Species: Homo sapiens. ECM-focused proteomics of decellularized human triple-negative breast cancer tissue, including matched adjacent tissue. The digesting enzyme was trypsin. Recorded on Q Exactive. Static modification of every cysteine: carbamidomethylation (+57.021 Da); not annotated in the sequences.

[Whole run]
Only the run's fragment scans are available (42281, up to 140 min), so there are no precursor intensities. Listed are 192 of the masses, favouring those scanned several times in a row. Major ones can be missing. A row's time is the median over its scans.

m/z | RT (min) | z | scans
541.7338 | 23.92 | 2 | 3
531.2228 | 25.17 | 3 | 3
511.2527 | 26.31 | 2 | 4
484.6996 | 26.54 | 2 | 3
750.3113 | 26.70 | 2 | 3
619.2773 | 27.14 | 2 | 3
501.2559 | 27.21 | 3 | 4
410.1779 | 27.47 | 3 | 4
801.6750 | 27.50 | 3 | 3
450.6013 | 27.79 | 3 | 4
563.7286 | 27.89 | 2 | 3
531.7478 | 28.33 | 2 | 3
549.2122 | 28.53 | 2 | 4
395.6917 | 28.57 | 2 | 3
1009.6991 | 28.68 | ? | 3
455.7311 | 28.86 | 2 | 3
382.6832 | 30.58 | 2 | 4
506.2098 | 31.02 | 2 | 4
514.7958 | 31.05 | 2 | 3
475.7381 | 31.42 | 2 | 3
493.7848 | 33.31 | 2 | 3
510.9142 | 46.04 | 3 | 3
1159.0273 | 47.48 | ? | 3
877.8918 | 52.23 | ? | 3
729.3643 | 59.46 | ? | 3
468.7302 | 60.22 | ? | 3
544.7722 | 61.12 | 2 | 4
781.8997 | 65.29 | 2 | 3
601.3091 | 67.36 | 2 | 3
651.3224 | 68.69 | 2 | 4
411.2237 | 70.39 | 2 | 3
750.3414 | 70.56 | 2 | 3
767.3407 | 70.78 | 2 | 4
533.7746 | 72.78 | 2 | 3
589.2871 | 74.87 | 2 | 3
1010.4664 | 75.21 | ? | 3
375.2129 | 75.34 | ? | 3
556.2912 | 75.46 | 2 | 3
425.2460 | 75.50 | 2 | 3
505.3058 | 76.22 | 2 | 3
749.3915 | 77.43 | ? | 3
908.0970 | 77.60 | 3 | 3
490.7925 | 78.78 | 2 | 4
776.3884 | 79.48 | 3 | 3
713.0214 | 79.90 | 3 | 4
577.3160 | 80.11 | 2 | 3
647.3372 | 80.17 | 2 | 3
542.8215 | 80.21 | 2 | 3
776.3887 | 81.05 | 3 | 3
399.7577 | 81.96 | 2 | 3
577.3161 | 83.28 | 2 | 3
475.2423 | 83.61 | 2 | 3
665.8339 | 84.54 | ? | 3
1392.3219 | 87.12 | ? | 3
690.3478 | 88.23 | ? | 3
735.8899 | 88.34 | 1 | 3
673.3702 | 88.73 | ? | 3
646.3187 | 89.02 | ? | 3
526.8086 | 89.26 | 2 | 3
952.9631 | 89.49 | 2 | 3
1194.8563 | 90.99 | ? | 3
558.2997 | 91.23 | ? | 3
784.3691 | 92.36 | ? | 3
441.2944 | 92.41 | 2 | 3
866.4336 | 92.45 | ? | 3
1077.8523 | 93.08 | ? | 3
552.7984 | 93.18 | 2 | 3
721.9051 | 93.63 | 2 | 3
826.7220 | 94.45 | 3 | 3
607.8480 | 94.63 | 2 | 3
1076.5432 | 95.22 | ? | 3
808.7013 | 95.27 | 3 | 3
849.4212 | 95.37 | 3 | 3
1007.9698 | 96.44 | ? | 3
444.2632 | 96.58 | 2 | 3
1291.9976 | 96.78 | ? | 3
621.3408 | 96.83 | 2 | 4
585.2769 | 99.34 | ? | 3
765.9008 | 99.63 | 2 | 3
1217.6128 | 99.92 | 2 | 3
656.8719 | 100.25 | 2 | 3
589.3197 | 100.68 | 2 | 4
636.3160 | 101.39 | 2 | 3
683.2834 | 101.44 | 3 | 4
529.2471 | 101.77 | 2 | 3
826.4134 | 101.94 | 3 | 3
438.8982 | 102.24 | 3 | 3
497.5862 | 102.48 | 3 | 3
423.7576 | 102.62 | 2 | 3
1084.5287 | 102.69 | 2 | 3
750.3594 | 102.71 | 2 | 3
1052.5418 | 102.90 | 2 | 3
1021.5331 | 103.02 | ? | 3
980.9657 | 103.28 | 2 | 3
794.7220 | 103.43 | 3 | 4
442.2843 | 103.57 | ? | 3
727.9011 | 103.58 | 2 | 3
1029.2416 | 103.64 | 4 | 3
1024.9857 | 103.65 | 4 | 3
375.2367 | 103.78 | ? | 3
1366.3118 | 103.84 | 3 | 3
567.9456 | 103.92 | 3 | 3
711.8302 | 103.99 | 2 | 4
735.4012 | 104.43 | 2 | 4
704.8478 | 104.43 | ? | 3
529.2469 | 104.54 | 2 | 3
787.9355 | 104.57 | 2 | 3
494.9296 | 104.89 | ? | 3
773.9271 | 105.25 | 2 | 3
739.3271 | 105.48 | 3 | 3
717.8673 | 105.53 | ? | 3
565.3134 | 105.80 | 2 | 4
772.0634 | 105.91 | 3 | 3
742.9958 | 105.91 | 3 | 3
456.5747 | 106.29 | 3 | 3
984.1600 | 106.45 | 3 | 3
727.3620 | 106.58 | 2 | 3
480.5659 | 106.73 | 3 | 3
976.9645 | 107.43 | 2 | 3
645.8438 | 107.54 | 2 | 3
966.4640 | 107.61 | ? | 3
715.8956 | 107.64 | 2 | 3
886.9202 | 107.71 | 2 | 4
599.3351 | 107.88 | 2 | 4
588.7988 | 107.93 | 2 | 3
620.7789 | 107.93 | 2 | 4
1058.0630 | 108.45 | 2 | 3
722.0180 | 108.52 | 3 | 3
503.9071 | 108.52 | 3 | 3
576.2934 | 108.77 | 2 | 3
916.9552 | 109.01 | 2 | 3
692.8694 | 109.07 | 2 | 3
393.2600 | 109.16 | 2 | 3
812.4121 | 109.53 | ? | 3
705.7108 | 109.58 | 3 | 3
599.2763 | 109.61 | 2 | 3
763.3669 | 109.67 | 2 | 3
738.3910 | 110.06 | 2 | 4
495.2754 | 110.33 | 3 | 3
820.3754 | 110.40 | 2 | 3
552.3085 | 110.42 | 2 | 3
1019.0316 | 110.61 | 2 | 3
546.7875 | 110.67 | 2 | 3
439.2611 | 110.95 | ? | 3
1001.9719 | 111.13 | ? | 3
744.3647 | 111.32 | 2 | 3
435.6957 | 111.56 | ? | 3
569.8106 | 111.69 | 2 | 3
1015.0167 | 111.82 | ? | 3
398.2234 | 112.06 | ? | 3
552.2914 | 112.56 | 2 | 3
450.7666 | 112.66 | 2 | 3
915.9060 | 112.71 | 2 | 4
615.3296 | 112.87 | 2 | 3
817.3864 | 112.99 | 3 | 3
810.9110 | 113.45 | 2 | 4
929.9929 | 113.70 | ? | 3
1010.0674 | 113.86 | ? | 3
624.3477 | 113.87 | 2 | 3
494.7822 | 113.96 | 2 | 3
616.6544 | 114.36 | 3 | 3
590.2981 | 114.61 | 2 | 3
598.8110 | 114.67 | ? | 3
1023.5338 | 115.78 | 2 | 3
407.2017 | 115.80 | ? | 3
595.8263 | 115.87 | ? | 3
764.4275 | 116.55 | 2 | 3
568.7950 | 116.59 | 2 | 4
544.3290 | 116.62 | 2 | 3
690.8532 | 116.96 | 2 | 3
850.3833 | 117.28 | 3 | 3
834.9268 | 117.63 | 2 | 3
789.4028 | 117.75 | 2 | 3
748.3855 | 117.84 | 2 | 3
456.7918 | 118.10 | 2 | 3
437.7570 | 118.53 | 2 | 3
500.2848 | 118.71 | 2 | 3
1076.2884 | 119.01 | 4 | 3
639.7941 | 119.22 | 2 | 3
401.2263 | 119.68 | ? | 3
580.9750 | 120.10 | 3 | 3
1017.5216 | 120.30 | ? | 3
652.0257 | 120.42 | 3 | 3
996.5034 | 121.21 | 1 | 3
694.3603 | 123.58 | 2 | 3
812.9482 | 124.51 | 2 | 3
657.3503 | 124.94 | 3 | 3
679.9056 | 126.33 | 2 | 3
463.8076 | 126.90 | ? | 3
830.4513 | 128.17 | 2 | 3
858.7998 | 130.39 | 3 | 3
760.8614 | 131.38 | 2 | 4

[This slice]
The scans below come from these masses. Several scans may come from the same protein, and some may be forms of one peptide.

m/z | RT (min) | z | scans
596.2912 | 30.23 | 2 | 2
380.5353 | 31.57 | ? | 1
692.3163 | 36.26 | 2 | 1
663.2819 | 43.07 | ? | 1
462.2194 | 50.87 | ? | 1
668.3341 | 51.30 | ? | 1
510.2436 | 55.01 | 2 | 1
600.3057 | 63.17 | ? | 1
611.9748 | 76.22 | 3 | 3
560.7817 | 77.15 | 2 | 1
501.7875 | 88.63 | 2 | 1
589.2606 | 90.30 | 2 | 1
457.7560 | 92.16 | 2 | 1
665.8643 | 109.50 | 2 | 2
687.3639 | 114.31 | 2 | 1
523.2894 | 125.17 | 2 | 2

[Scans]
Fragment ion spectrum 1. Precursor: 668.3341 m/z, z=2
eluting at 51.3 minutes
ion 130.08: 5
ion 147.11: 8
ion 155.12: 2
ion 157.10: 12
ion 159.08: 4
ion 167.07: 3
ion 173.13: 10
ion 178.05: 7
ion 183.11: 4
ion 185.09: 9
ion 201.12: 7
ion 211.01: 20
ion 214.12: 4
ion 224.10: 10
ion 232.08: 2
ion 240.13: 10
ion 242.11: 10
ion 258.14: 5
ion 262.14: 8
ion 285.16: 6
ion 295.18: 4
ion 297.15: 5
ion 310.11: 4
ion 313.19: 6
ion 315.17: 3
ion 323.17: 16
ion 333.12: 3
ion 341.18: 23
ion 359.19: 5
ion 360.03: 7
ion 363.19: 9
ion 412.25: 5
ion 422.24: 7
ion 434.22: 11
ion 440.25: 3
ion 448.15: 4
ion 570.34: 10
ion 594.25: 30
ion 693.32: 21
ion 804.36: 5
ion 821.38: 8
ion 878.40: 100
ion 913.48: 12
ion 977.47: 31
Assigned peaks:
130.08  y1-NH3
147.11  y1
157.10  b2
159.08  int(GT)
173.13  int(TV-CO)
183.11  int(TV-H2O)
201.12  int(TV)
232.08  int(CA)
240.13  b3-H2O
258.14  b3
262.14  y2
285.16  int(VGQ)
333.12  int(CAT)
341.18  b4-H2O
359.19  b4
363.19  y3
434.22  y4
440.25  b5-H2O
448.15  int(CATD)
594.25  y5
693.32  y6
804.36  y7-NH3
821.38  y7
878.40  y8
977.47  y9
Putative peptide: VGTTVGQVCATDK, 0.99
Protein: Desmocollin-2 (DSC2, Q02487)

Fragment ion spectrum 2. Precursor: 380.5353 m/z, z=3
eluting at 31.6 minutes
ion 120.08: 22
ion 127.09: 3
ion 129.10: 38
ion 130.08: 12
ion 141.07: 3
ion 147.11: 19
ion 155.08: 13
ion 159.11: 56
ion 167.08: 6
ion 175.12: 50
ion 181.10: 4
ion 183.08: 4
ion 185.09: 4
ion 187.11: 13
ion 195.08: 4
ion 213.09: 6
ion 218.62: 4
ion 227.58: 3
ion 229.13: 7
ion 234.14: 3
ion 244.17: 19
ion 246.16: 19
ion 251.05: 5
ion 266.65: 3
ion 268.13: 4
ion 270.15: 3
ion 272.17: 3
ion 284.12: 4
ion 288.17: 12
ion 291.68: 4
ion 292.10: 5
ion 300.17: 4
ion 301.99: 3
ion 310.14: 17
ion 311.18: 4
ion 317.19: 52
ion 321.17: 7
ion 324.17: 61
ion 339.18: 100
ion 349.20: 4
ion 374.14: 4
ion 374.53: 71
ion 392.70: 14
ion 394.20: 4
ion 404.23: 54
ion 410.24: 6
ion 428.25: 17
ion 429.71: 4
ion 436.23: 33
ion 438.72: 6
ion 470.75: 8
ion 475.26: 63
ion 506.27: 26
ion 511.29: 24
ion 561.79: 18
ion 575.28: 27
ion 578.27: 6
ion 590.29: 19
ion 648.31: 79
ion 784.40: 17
Assigned peaks:
175.12  y1
183.08  b2-NH3
185.09  int(PD-CO)
213.09  int(PD)
218.62  b4-NH3++
229.13  y2-NH3
246.16  y2
266.65  b5-H2O++
284.12  int(PDA)
300.17  y3-NH3
310.14  int(PPD)
317.19  y3
324.17  b6-H2O++
339.18  b3-NH3
374.53  precursor-H2O+++
392.70  y8++
404.23  y4
436.23  b4-NH3
438.72  b9-H2O++
470.75  y9++
475.26  y5
506.27  y10++
590.29  y6
648.31  b6-NH3
784.40  y8
Putative peptide: QARPPDASAAR, 0.99
Protein: Protein Wiz (WIZ, O95785)

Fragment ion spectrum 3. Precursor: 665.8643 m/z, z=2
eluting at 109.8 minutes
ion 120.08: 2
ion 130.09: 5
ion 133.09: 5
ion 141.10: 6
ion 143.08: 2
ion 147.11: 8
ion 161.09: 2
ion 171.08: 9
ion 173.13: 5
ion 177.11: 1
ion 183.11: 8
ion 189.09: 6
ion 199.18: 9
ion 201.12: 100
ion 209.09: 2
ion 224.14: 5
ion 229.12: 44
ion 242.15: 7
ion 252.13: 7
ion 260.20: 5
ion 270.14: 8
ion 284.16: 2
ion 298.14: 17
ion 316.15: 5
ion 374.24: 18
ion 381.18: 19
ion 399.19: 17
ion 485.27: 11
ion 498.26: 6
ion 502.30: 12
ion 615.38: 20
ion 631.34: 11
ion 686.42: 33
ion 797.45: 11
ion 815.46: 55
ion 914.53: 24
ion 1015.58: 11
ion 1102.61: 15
Assigned peaks:
130.09  y1-NH3
147.11  y1
161.09  int(ST-CO)
171.08  int(ST-H2O)
189.09  int(ST)
201.12  a2
229.12  b2
242.15  int(LQ)
260.20  y2
298.14  b3-H2O
316.15  b3
374.24  y3
399.19  b4-H2O
485.27  y4-NH3
498.26  b5-H2O
502.30  y4
615.38  y5
686.42  y6
797.45  y7-H2O
815.46  y7
914.53  y8
1015.58  y9
1102.61  y10
Putative peptide: DLSTVEALQNLK, 0.99
Protein: Acidic leucine-rich nuclear phosphoprotein 32 family member E (ANP32E, Q9BTT0)

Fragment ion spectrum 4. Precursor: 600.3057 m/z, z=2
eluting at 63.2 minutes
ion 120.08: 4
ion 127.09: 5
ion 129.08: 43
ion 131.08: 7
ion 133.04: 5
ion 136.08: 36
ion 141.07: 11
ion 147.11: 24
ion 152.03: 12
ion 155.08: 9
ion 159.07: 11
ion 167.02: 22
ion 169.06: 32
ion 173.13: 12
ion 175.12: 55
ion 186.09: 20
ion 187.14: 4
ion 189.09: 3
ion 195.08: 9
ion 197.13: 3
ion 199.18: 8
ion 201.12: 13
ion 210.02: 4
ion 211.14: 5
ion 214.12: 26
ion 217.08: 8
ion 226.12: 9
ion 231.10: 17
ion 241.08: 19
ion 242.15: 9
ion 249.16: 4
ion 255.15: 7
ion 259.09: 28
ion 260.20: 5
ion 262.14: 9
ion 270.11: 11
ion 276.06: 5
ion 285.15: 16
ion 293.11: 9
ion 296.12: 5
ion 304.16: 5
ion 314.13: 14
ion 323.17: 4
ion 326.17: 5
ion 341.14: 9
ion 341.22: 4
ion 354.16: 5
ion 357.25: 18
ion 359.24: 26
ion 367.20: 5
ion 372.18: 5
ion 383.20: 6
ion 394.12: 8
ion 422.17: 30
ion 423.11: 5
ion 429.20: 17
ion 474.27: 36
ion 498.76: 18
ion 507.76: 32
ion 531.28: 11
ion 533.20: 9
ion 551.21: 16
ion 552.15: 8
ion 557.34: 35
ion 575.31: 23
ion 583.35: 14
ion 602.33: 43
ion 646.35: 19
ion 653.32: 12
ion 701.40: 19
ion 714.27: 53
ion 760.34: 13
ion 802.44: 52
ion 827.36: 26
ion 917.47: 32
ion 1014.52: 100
Assigned peaks:
169.06  b2-NH3
175.12  y1
186.09  b2
255.15  a3
341.14  int(QPD)
359.24  y3
474.27  y4
498.76  y9-H2O++
507.76  y9++
602.33  y5
701.40  y6
802.44  y7
917.47  y8
1014.52  y9
Putative peptide: GQPDTVQDALR, 0.99
Protein: Tyrosine-protein phosphatase non-receptor type 23 (PTPN23, Q9H3S7)
Apparently also in the isolation window: EEIIYECDK, 2+, precursor 599.77. Ions: y1 147.11, b2 259.09, b3 372.18, y3 422.17, y4 551.21, y5 714.27, y6 827.36

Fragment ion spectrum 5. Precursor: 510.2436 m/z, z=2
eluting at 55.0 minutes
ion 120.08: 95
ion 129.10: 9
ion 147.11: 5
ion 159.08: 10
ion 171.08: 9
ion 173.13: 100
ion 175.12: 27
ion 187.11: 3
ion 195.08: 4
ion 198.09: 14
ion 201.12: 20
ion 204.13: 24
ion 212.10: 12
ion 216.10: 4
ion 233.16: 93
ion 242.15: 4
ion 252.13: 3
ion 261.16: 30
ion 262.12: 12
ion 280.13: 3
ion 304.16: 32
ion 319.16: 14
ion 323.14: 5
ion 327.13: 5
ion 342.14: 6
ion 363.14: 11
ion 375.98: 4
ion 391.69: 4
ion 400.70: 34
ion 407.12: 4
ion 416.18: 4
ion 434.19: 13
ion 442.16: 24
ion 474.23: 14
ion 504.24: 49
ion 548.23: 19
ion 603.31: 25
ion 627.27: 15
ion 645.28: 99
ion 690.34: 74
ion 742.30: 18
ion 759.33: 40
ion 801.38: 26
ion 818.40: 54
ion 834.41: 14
Assigned peaks:
120.08  immonium F
129.10  y1-H2O
147.11  y1
187.11  y2-NH3
204.13  y2
212.10  int(NP)
233.16  a2
261.16  b2
262.12  int(FN)
319.16  y3
323.14  y6++
327.13  int(PND)
416.18  y4-H2O
434.19  y4
442.16  int(PNDD)
548.23  y5
627.27  y6-H2O
645.28  y6
742.30  y7-NH3
759.33  y7
Putative peptide: LFNPNDDGK, 0.99
Protein: N-alpha-acetyltransferase 15, NatA auxiliary subunit (NAA15, Q9BXJ9)
Apparently also in the isolation window: SLQSVAEER, 2+, precursor 509.76. Ions: y1 175.12, b2 201.12, y2 304.16, y4 504.24, y5 603.31, y6 690.34, y7 818.40

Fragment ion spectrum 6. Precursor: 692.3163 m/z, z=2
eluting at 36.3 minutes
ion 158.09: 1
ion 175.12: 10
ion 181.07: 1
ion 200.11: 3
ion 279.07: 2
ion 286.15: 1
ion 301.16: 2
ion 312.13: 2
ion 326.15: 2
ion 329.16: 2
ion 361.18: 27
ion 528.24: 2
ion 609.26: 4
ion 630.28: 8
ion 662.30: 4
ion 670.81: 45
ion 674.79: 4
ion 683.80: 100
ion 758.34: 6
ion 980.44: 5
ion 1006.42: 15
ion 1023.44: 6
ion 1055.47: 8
Assigned peaks:
158.09  y1-NH3
175.12  y1
200.11  b1
286.15  y2-H2O
301.16  a2
312.13  b2-NH3
329.16  b2
361.18  y3
528.24  y10++
609.26  b5-NH3
630.28  y6
683.80  precursor-NH3++
758.34  y7
1006.42  b9-NH3
1023.44  b9
1055.47  y10
Putative peptide: (carb)-REPAEQPGDGER, 0.90
Protein: Scaffold attachment factor B1 (SAFB, Q15424) (or a close relative)

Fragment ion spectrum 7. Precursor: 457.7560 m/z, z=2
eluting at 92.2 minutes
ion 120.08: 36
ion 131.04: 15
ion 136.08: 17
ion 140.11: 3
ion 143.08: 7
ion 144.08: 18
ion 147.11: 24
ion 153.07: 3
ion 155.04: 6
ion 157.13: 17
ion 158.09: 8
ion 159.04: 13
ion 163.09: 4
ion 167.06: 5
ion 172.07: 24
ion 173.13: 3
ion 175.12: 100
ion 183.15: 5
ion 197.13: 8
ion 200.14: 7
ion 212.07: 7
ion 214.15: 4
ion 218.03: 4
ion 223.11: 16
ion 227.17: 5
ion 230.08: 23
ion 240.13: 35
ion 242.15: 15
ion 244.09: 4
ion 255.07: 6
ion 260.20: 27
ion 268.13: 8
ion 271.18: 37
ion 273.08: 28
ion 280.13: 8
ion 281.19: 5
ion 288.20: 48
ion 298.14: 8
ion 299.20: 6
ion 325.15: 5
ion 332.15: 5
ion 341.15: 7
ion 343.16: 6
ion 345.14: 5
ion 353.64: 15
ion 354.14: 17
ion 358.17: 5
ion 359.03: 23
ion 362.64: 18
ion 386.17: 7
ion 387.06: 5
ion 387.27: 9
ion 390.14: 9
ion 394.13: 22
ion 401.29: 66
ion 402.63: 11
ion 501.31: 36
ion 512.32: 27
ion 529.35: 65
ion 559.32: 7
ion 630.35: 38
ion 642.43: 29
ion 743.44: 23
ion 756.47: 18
Assigned peaks:
131.04  a1
158.09  y1-NH3
159.04  b1
175.12  y1
227.17  int(IL)
242.15  int(LQ)
255.07  b2-H2O
271.18  y2-NH3
273.08  b2
288.20  y2
358.17  a3
386.17  b3
401.29  y3
512.32  y4-NH3
529.35  y4
642.43  y5
756.47  y6
Putative peptide: (carb)-DNLQILR, 0.90
Protein: N-alpha-acetyltransferase 15, NatA auxiliary subunit (NAA15, Q9BXJ9) (or a close relative)

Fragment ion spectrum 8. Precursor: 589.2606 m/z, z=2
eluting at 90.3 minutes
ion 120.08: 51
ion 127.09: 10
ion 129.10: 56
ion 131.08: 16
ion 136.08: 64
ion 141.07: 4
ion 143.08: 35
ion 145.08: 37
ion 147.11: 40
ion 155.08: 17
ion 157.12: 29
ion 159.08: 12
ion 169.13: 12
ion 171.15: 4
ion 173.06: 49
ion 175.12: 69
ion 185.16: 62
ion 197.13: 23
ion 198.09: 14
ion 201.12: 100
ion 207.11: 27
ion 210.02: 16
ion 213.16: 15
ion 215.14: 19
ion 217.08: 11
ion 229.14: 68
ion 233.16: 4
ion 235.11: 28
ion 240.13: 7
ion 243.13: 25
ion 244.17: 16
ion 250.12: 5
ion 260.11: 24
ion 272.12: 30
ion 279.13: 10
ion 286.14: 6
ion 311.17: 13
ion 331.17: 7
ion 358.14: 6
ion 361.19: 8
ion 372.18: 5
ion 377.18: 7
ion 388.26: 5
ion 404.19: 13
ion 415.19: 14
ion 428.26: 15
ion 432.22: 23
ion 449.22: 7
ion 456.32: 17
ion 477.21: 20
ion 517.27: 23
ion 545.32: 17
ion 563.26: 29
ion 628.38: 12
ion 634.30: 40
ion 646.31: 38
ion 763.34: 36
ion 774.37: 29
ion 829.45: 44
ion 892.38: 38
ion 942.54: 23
Assigned peaks:
173.06  b1
175.12  y1
260.11  int(MAG)
286.14  b2
361.19  y3
372.18  int(LEE)
415.19  b3
432.22  y4
563.26  y5
634.30  y6
763.34  y7
892.38  y8
Putative peptide: (carb)-ELEEAMAGER, 0.90
Protein: Lamin-B2 (LMNB2, Q03252)

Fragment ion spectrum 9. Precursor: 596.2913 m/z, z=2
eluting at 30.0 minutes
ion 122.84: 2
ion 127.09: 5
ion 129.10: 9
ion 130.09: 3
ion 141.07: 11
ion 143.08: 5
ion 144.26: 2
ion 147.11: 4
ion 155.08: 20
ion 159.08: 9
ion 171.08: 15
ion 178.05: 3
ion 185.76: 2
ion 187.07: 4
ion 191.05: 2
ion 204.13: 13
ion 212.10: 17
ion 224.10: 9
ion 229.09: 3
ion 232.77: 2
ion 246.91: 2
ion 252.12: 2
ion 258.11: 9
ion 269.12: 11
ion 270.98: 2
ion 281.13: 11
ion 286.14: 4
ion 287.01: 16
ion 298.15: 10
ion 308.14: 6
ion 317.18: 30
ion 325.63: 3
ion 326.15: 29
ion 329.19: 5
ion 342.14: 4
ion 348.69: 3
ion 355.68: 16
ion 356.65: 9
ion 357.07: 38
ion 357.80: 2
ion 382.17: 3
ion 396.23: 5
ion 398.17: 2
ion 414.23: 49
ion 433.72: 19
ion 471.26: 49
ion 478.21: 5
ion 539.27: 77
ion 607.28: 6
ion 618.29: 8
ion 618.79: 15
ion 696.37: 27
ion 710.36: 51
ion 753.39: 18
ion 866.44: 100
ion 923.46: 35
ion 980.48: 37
Assigned peaks:
127.09  int(GP-CO)
129.10  y1-H2O
130.09  y1-NH3
143.08  int(GP(ox)-CO)
147.11  y1
155.08  int(GP)
171.08  int(GP(ox))
204.13  y2
212.10  b3
269.12  b4
298.15  a5
308.14  b5-H2O
317.18  y3
326.15  b5
348.69  y7++
382.17  int(PGGP(ox)G)
396.23  y4-H2O
414.23  y4
433.72  y9++
471.26  y5
478.21  b7-H2O
539.27  y12++
696.37  y7
753.39  y8
866.44  y9
923.46  y10
980.48  y11
Putative peptide: GGPGGP(ox)GPQGPP(ox)GK, 0.75
Protein: Collagen alpha-1(III) chain (COL3A1, P02461), if the peptide is right

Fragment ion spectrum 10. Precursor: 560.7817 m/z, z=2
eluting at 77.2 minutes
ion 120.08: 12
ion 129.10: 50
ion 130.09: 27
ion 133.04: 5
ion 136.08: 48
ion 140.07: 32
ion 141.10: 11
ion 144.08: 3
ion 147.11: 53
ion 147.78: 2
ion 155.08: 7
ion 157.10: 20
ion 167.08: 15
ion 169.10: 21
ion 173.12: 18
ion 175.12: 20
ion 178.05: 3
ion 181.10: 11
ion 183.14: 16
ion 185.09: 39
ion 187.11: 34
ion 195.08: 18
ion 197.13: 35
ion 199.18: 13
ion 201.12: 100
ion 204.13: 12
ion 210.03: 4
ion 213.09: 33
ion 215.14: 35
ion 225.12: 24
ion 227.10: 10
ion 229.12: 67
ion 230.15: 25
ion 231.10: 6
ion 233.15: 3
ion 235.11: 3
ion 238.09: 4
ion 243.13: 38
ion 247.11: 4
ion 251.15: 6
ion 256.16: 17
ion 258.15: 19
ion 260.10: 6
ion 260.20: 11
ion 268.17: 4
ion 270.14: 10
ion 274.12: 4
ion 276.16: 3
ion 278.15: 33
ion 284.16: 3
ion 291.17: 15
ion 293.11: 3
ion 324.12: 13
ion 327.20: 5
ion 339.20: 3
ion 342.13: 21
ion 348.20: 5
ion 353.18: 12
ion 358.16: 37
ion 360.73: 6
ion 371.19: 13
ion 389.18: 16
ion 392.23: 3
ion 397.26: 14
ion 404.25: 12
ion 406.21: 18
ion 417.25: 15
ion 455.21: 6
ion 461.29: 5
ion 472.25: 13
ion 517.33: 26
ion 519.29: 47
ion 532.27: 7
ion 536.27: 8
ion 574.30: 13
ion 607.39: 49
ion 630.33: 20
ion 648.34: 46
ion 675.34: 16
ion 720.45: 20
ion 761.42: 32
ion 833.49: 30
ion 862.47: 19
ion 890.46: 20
Assigned peaks:
129.10  y1-H2O
130.09  y1-NH3
147.11  y1
213.09  b2-H2O
231.10  b2
278.15  y2
342.13  b3-H2O
353.18  int(ELQ-H2O)
371.19  int(ELQ)
389.18  y3-NH3
406.21  y3
455.21  b4-H2O
519.29  y4
630.33  y5-H2O
648.34  y5
761.42  y6
890.46  y7
Putative peptide: ETELELQMK, 0.99
Protein: WD repeat-containing protein 75 (WDR75, Q8IWA0)

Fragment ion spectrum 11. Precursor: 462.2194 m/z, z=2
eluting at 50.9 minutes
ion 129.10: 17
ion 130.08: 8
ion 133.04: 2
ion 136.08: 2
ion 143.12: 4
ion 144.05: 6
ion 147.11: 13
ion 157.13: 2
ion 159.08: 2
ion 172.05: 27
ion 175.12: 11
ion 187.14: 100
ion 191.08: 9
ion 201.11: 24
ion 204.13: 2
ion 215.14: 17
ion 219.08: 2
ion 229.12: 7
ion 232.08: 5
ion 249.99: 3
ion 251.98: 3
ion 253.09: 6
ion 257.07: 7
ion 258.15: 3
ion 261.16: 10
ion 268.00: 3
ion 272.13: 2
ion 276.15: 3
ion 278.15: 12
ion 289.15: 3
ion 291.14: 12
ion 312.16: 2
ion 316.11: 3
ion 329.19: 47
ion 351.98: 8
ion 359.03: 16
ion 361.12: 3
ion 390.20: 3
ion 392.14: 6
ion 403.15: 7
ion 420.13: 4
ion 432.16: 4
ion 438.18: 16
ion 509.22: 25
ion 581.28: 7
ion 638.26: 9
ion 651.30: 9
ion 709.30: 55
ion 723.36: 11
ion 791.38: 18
Assigned peaks:
129.10  y1-H2O
130.08  y1-NH3
133.04  immonium C(cam)
147.11  y1
187.14  a2
215.14  b2
232.08  int(AC)
278.15  y2
361.12  int(EAC)
432.16  int(AEAC)
438.18  y3
509.22  y4
638.26  y5
709.30  y6
Putative peptide: TLAEACMK, 0.99
Protein: Desmocollin-2 (DSC2, Q02487)

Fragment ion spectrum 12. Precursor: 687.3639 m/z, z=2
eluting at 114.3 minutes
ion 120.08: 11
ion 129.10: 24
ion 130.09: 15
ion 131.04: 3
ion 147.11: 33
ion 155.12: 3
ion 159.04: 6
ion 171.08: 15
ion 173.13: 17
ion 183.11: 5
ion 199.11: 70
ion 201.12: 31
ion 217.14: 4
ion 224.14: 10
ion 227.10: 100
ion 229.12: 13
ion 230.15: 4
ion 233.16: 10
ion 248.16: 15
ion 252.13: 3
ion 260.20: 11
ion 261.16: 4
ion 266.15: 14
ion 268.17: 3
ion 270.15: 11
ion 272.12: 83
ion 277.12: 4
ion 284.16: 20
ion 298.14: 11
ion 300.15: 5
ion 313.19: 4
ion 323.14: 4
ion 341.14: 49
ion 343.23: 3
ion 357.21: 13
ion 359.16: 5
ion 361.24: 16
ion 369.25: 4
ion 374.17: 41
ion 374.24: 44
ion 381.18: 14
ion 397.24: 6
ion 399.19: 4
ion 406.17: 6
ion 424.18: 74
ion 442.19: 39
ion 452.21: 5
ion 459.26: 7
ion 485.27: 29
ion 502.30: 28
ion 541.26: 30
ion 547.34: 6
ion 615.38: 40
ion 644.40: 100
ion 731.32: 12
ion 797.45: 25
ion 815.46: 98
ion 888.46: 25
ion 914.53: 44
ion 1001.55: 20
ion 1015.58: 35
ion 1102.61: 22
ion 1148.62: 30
Compared with scan 3, the neutral mass is about 43.00 Da heavier. Recurring here: scan 3's y2, y3, y4, y5, y7, y8, y9 and y10. Moved by the same mass: that scan's b2 to 272.12, b3 to 359.16.
Assigned peaks:
129.10  y1-H2O
130.09  y1-NH3
131.04  a1
147.11  y1
159.04  b1
173.13  int(LS-CO)
183.11  int(LS-H2O)
201.12  int(LS)
229.12  int(VE)
260.20  y2
272.12  b2
300.15  int(VEA)
313.19  int(ALQ)
341.14  b3-H2O
357.21  y3-NH3
359.16  b3
374.24  y3
442.19  b4-H2O
485.27  y4-NH3
502.30  y4
541.26  b5-H2O
615.38  y5
797.45  y7-H2O
815.46  y7
914.53  y8
1015.58  y9
1102.61  y10
Putative peptide: (carb)-DLSTVEALQNLK, 0.90
Protein: Acidic leucine-rich nuclear phosphoprotein 32 family member E (ANP32E, Q9BTT0)

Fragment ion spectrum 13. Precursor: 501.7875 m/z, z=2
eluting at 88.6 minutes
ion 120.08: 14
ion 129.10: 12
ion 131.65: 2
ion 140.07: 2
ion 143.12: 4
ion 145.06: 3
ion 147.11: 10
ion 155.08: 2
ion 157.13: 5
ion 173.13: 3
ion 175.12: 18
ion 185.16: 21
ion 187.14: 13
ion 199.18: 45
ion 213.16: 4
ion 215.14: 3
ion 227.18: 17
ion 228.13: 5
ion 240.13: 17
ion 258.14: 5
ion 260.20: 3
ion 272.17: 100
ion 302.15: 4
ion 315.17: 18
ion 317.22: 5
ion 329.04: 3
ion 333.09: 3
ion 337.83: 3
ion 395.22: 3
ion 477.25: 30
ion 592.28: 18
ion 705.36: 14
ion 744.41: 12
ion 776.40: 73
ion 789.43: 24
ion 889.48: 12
Assigned peaks:
129.10  y1-H2O
147.11  y1
199.18  a2
227.18  b2
260.20  y2
317.22  y3
333.09  int(DCG)
477.25  y4
592.28  y5
705.36  y6
776.40  y7
889.48  y8
Putative peptide: ILALDCGLK, 0.99
Protein: Multifunctional protein CAD (CAD, P27708)

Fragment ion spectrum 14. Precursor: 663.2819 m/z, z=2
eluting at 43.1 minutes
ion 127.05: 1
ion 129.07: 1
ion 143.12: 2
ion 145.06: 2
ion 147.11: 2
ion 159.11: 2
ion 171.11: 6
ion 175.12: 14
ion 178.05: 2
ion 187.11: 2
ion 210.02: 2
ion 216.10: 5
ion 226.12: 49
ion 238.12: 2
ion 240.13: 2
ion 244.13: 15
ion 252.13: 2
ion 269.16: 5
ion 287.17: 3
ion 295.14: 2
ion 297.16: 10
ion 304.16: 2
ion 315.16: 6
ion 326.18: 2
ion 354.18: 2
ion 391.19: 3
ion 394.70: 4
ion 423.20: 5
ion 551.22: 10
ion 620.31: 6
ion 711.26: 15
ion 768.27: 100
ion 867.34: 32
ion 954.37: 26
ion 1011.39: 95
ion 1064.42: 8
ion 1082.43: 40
Assigned peaks:
127.05  b2-H2O
129.07  int(AG)
143.12  int(VA-CO)
145.06  b2
159.11  int(SV-CO)
171.11  int(VA)
175.12  y1
187.11  int(SV)
216.10  int(AGS)
226.12  b3-H2O
244.13  b3
287.17  a4
297.16  b4-H2O
304.16  y2
315.16  b4
354.18  b5-H2O
391.19  y3
551.22  y4
711.26  y5
768.27  y6
867.34  y7
954.37  y8
1011.39  y9
1064.42  y10-H2O
1082.43  y10
Putative peptide: GSVAGSVGCCSER, 0.99
Protein: Desmocollin-2 (DSC2, Q02487)

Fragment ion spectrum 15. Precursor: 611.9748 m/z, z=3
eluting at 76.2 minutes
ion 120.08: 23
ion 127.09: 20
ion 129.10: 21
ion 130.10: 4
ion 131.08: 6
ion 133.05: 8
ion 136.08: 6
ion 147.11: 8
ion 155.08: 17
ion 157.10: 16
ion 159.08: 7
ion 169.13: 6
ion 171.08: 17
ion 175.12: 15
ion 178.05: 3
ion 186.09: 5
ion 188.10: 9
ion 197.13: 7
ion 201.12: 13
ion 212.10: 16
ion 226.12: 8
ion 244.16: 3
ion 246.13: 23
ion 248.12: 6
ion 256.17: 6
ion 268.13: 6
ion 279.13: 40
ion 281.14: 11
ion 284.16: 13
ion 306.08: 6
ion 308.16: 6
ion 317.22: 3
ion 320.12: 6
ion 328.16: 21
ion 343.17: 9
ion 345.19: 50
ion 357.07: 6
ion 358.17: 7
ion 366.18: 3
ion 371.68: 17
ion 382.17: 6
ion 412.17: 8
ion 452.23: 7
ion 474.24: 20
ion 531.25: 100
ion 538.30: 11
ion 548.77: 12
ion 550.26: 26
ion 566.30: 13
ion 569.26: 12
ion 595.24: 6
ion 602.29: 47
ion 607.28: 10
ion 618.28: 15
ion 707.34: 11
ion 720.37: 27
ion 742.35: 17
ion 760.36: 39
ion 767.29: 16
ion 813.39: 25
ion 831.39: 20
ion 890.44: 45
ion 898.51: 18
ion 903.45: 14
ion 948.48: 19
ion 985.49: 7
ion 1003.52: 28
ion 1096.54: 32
Assigned peaks:
127.09  a2
131.08  int(GT-CO)
155.08  b2
159.08  int(GT)
171.08  int(P(ox)G)
175.12  y1
186.09  int(QG)
226.12  int(PQ)
268.13  b3
284.16  int(GLP(ox))
328.16  y3-NH3
343.17  y7-H2O++
345.19  y3
371.68  y8-H2O++
531.25  y5
548.77  y12-H2O++
550.26  b6
566.30  int(P(ox)GPQGL)
602.29  y6
607.28  b7
720.37  b8
742.35  y8-H2O
760.36  y8
813.39  y9-H2O
831.39  y9
890.44  b10
1003.52  b11
1096.54  y12-H2O
Putative peptide: GPP(ox)GPQGLP(ox)GLAGTAGEP(ox)GR, 0.70
Protein: Collagen alpha-1(III) chain (COL3A1, P02461), if the peptide is right

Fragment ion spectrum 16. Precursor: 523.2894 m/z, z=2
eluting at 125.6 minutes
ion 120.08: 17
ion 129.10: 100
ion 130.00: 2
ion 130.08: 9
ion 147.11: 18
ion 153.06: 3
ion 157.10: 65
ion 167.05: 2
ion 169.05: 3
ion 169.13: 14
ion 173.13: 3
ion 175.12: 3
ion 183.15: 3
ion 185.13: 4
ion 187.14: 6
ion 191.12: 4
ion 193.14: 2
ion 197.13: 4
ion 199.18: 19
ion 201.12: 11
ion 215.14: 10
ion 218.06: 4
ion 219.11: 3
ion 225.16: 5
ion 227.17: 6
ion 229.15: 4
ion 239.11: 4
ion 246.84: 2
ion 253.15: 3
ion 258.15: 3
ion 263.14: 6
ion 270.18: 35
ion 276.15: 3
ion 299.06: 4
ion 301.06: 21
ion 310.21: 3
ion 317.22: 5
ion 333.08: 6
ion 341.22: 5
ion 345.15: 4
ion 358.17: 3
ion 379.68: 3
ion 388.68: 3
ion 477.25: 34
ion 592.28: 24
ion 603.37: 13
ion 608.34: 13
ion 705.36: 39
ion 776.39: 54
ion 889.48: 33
Against scan 13, the neutral mass is about 43.00 Da heavier. Shared peaks include that scan's y1, y3, y4, y5, y6, y7 and y8. Moved by the same mass: scan 13's b2 to 270.18.
Assigned peaks:
129.10  a1
147.11  y1
157.10  b1
185.13  int(LA)
218.06  int(CG)
270.18  b2
317.22  y3
333.08  int(DCG)
341.22  b3
477.25  y4
592.28  y5
705.36  y6
776.39  y7
889.48  y8
Putative peptide: (carb)-ILALDCGLK, 0.85
Protein: Multifunctional protein CAD (CAD, P27708)

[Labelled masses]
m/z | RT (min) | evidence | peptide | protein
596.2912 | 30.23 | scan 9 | GGPGGP(ox)GPQGPP(ox)GK (uncertain) | COL3A1, if the peptide is right
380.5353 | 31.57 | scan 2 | QARPPDASAAR | WIZ
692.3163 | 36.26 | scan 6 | (carb)-REPAEQPGDGER | SAFB (or a close relative)
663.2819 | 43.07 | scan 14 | GSVAGSVGCCSER | DSC2
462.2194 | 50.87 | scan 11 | TLAEACMK | DSC2
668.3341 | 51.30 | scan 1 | VGTTVGQVCATDK | DSC2
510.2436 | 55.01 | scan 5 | LFNPNDDGK | NAA15
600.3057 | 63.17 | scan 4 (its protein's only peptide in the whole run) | GQPDTVQDALR | PTPN23 (rests on one peptide)
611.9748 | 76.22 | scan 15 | GPP(ox)GPQGLP(ox)GLAGTAGEP(ox)GR (uncertain) | COL3A1, if the peptide is right
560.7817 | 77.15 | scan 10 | ETELELQMK | WDR75
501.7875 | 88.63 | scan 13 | ILALDCGLK | CAD
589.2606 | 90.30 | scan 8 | (carb)-ELEEAMAGER | LMNB2
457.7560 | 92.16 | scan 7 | (carb)-DNLQILR | NAA15 (or a close relative)
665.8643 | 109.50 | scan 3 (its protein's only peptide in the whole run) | DLSTVEALQNLK | ANP32E (rests on one peptide)
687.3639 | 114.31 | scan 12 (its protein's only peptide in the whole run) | (carb)-DLSTVEALQNLK | ANP32E (rests on one peptide)
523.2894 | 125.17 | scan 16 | (carb)-ILALDCGLK | CAD

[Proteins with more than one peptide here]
- Scans 1, 11 and 14: 3 peptides of Desmocollin-2 (DSC2, Q02487). These scans cover residues 258-270, 863-875 and 893-900 of its 901 residues.
- Scans 5 and 7: 2 peptides of N-alpha-acetyltransferase 15, NatA auxiliary subunit (NAA15, Q9BXJ9). These scans cover residues 112-118 and 358-366 of its 866 residues. 1 of the peptides could also come from a close relative.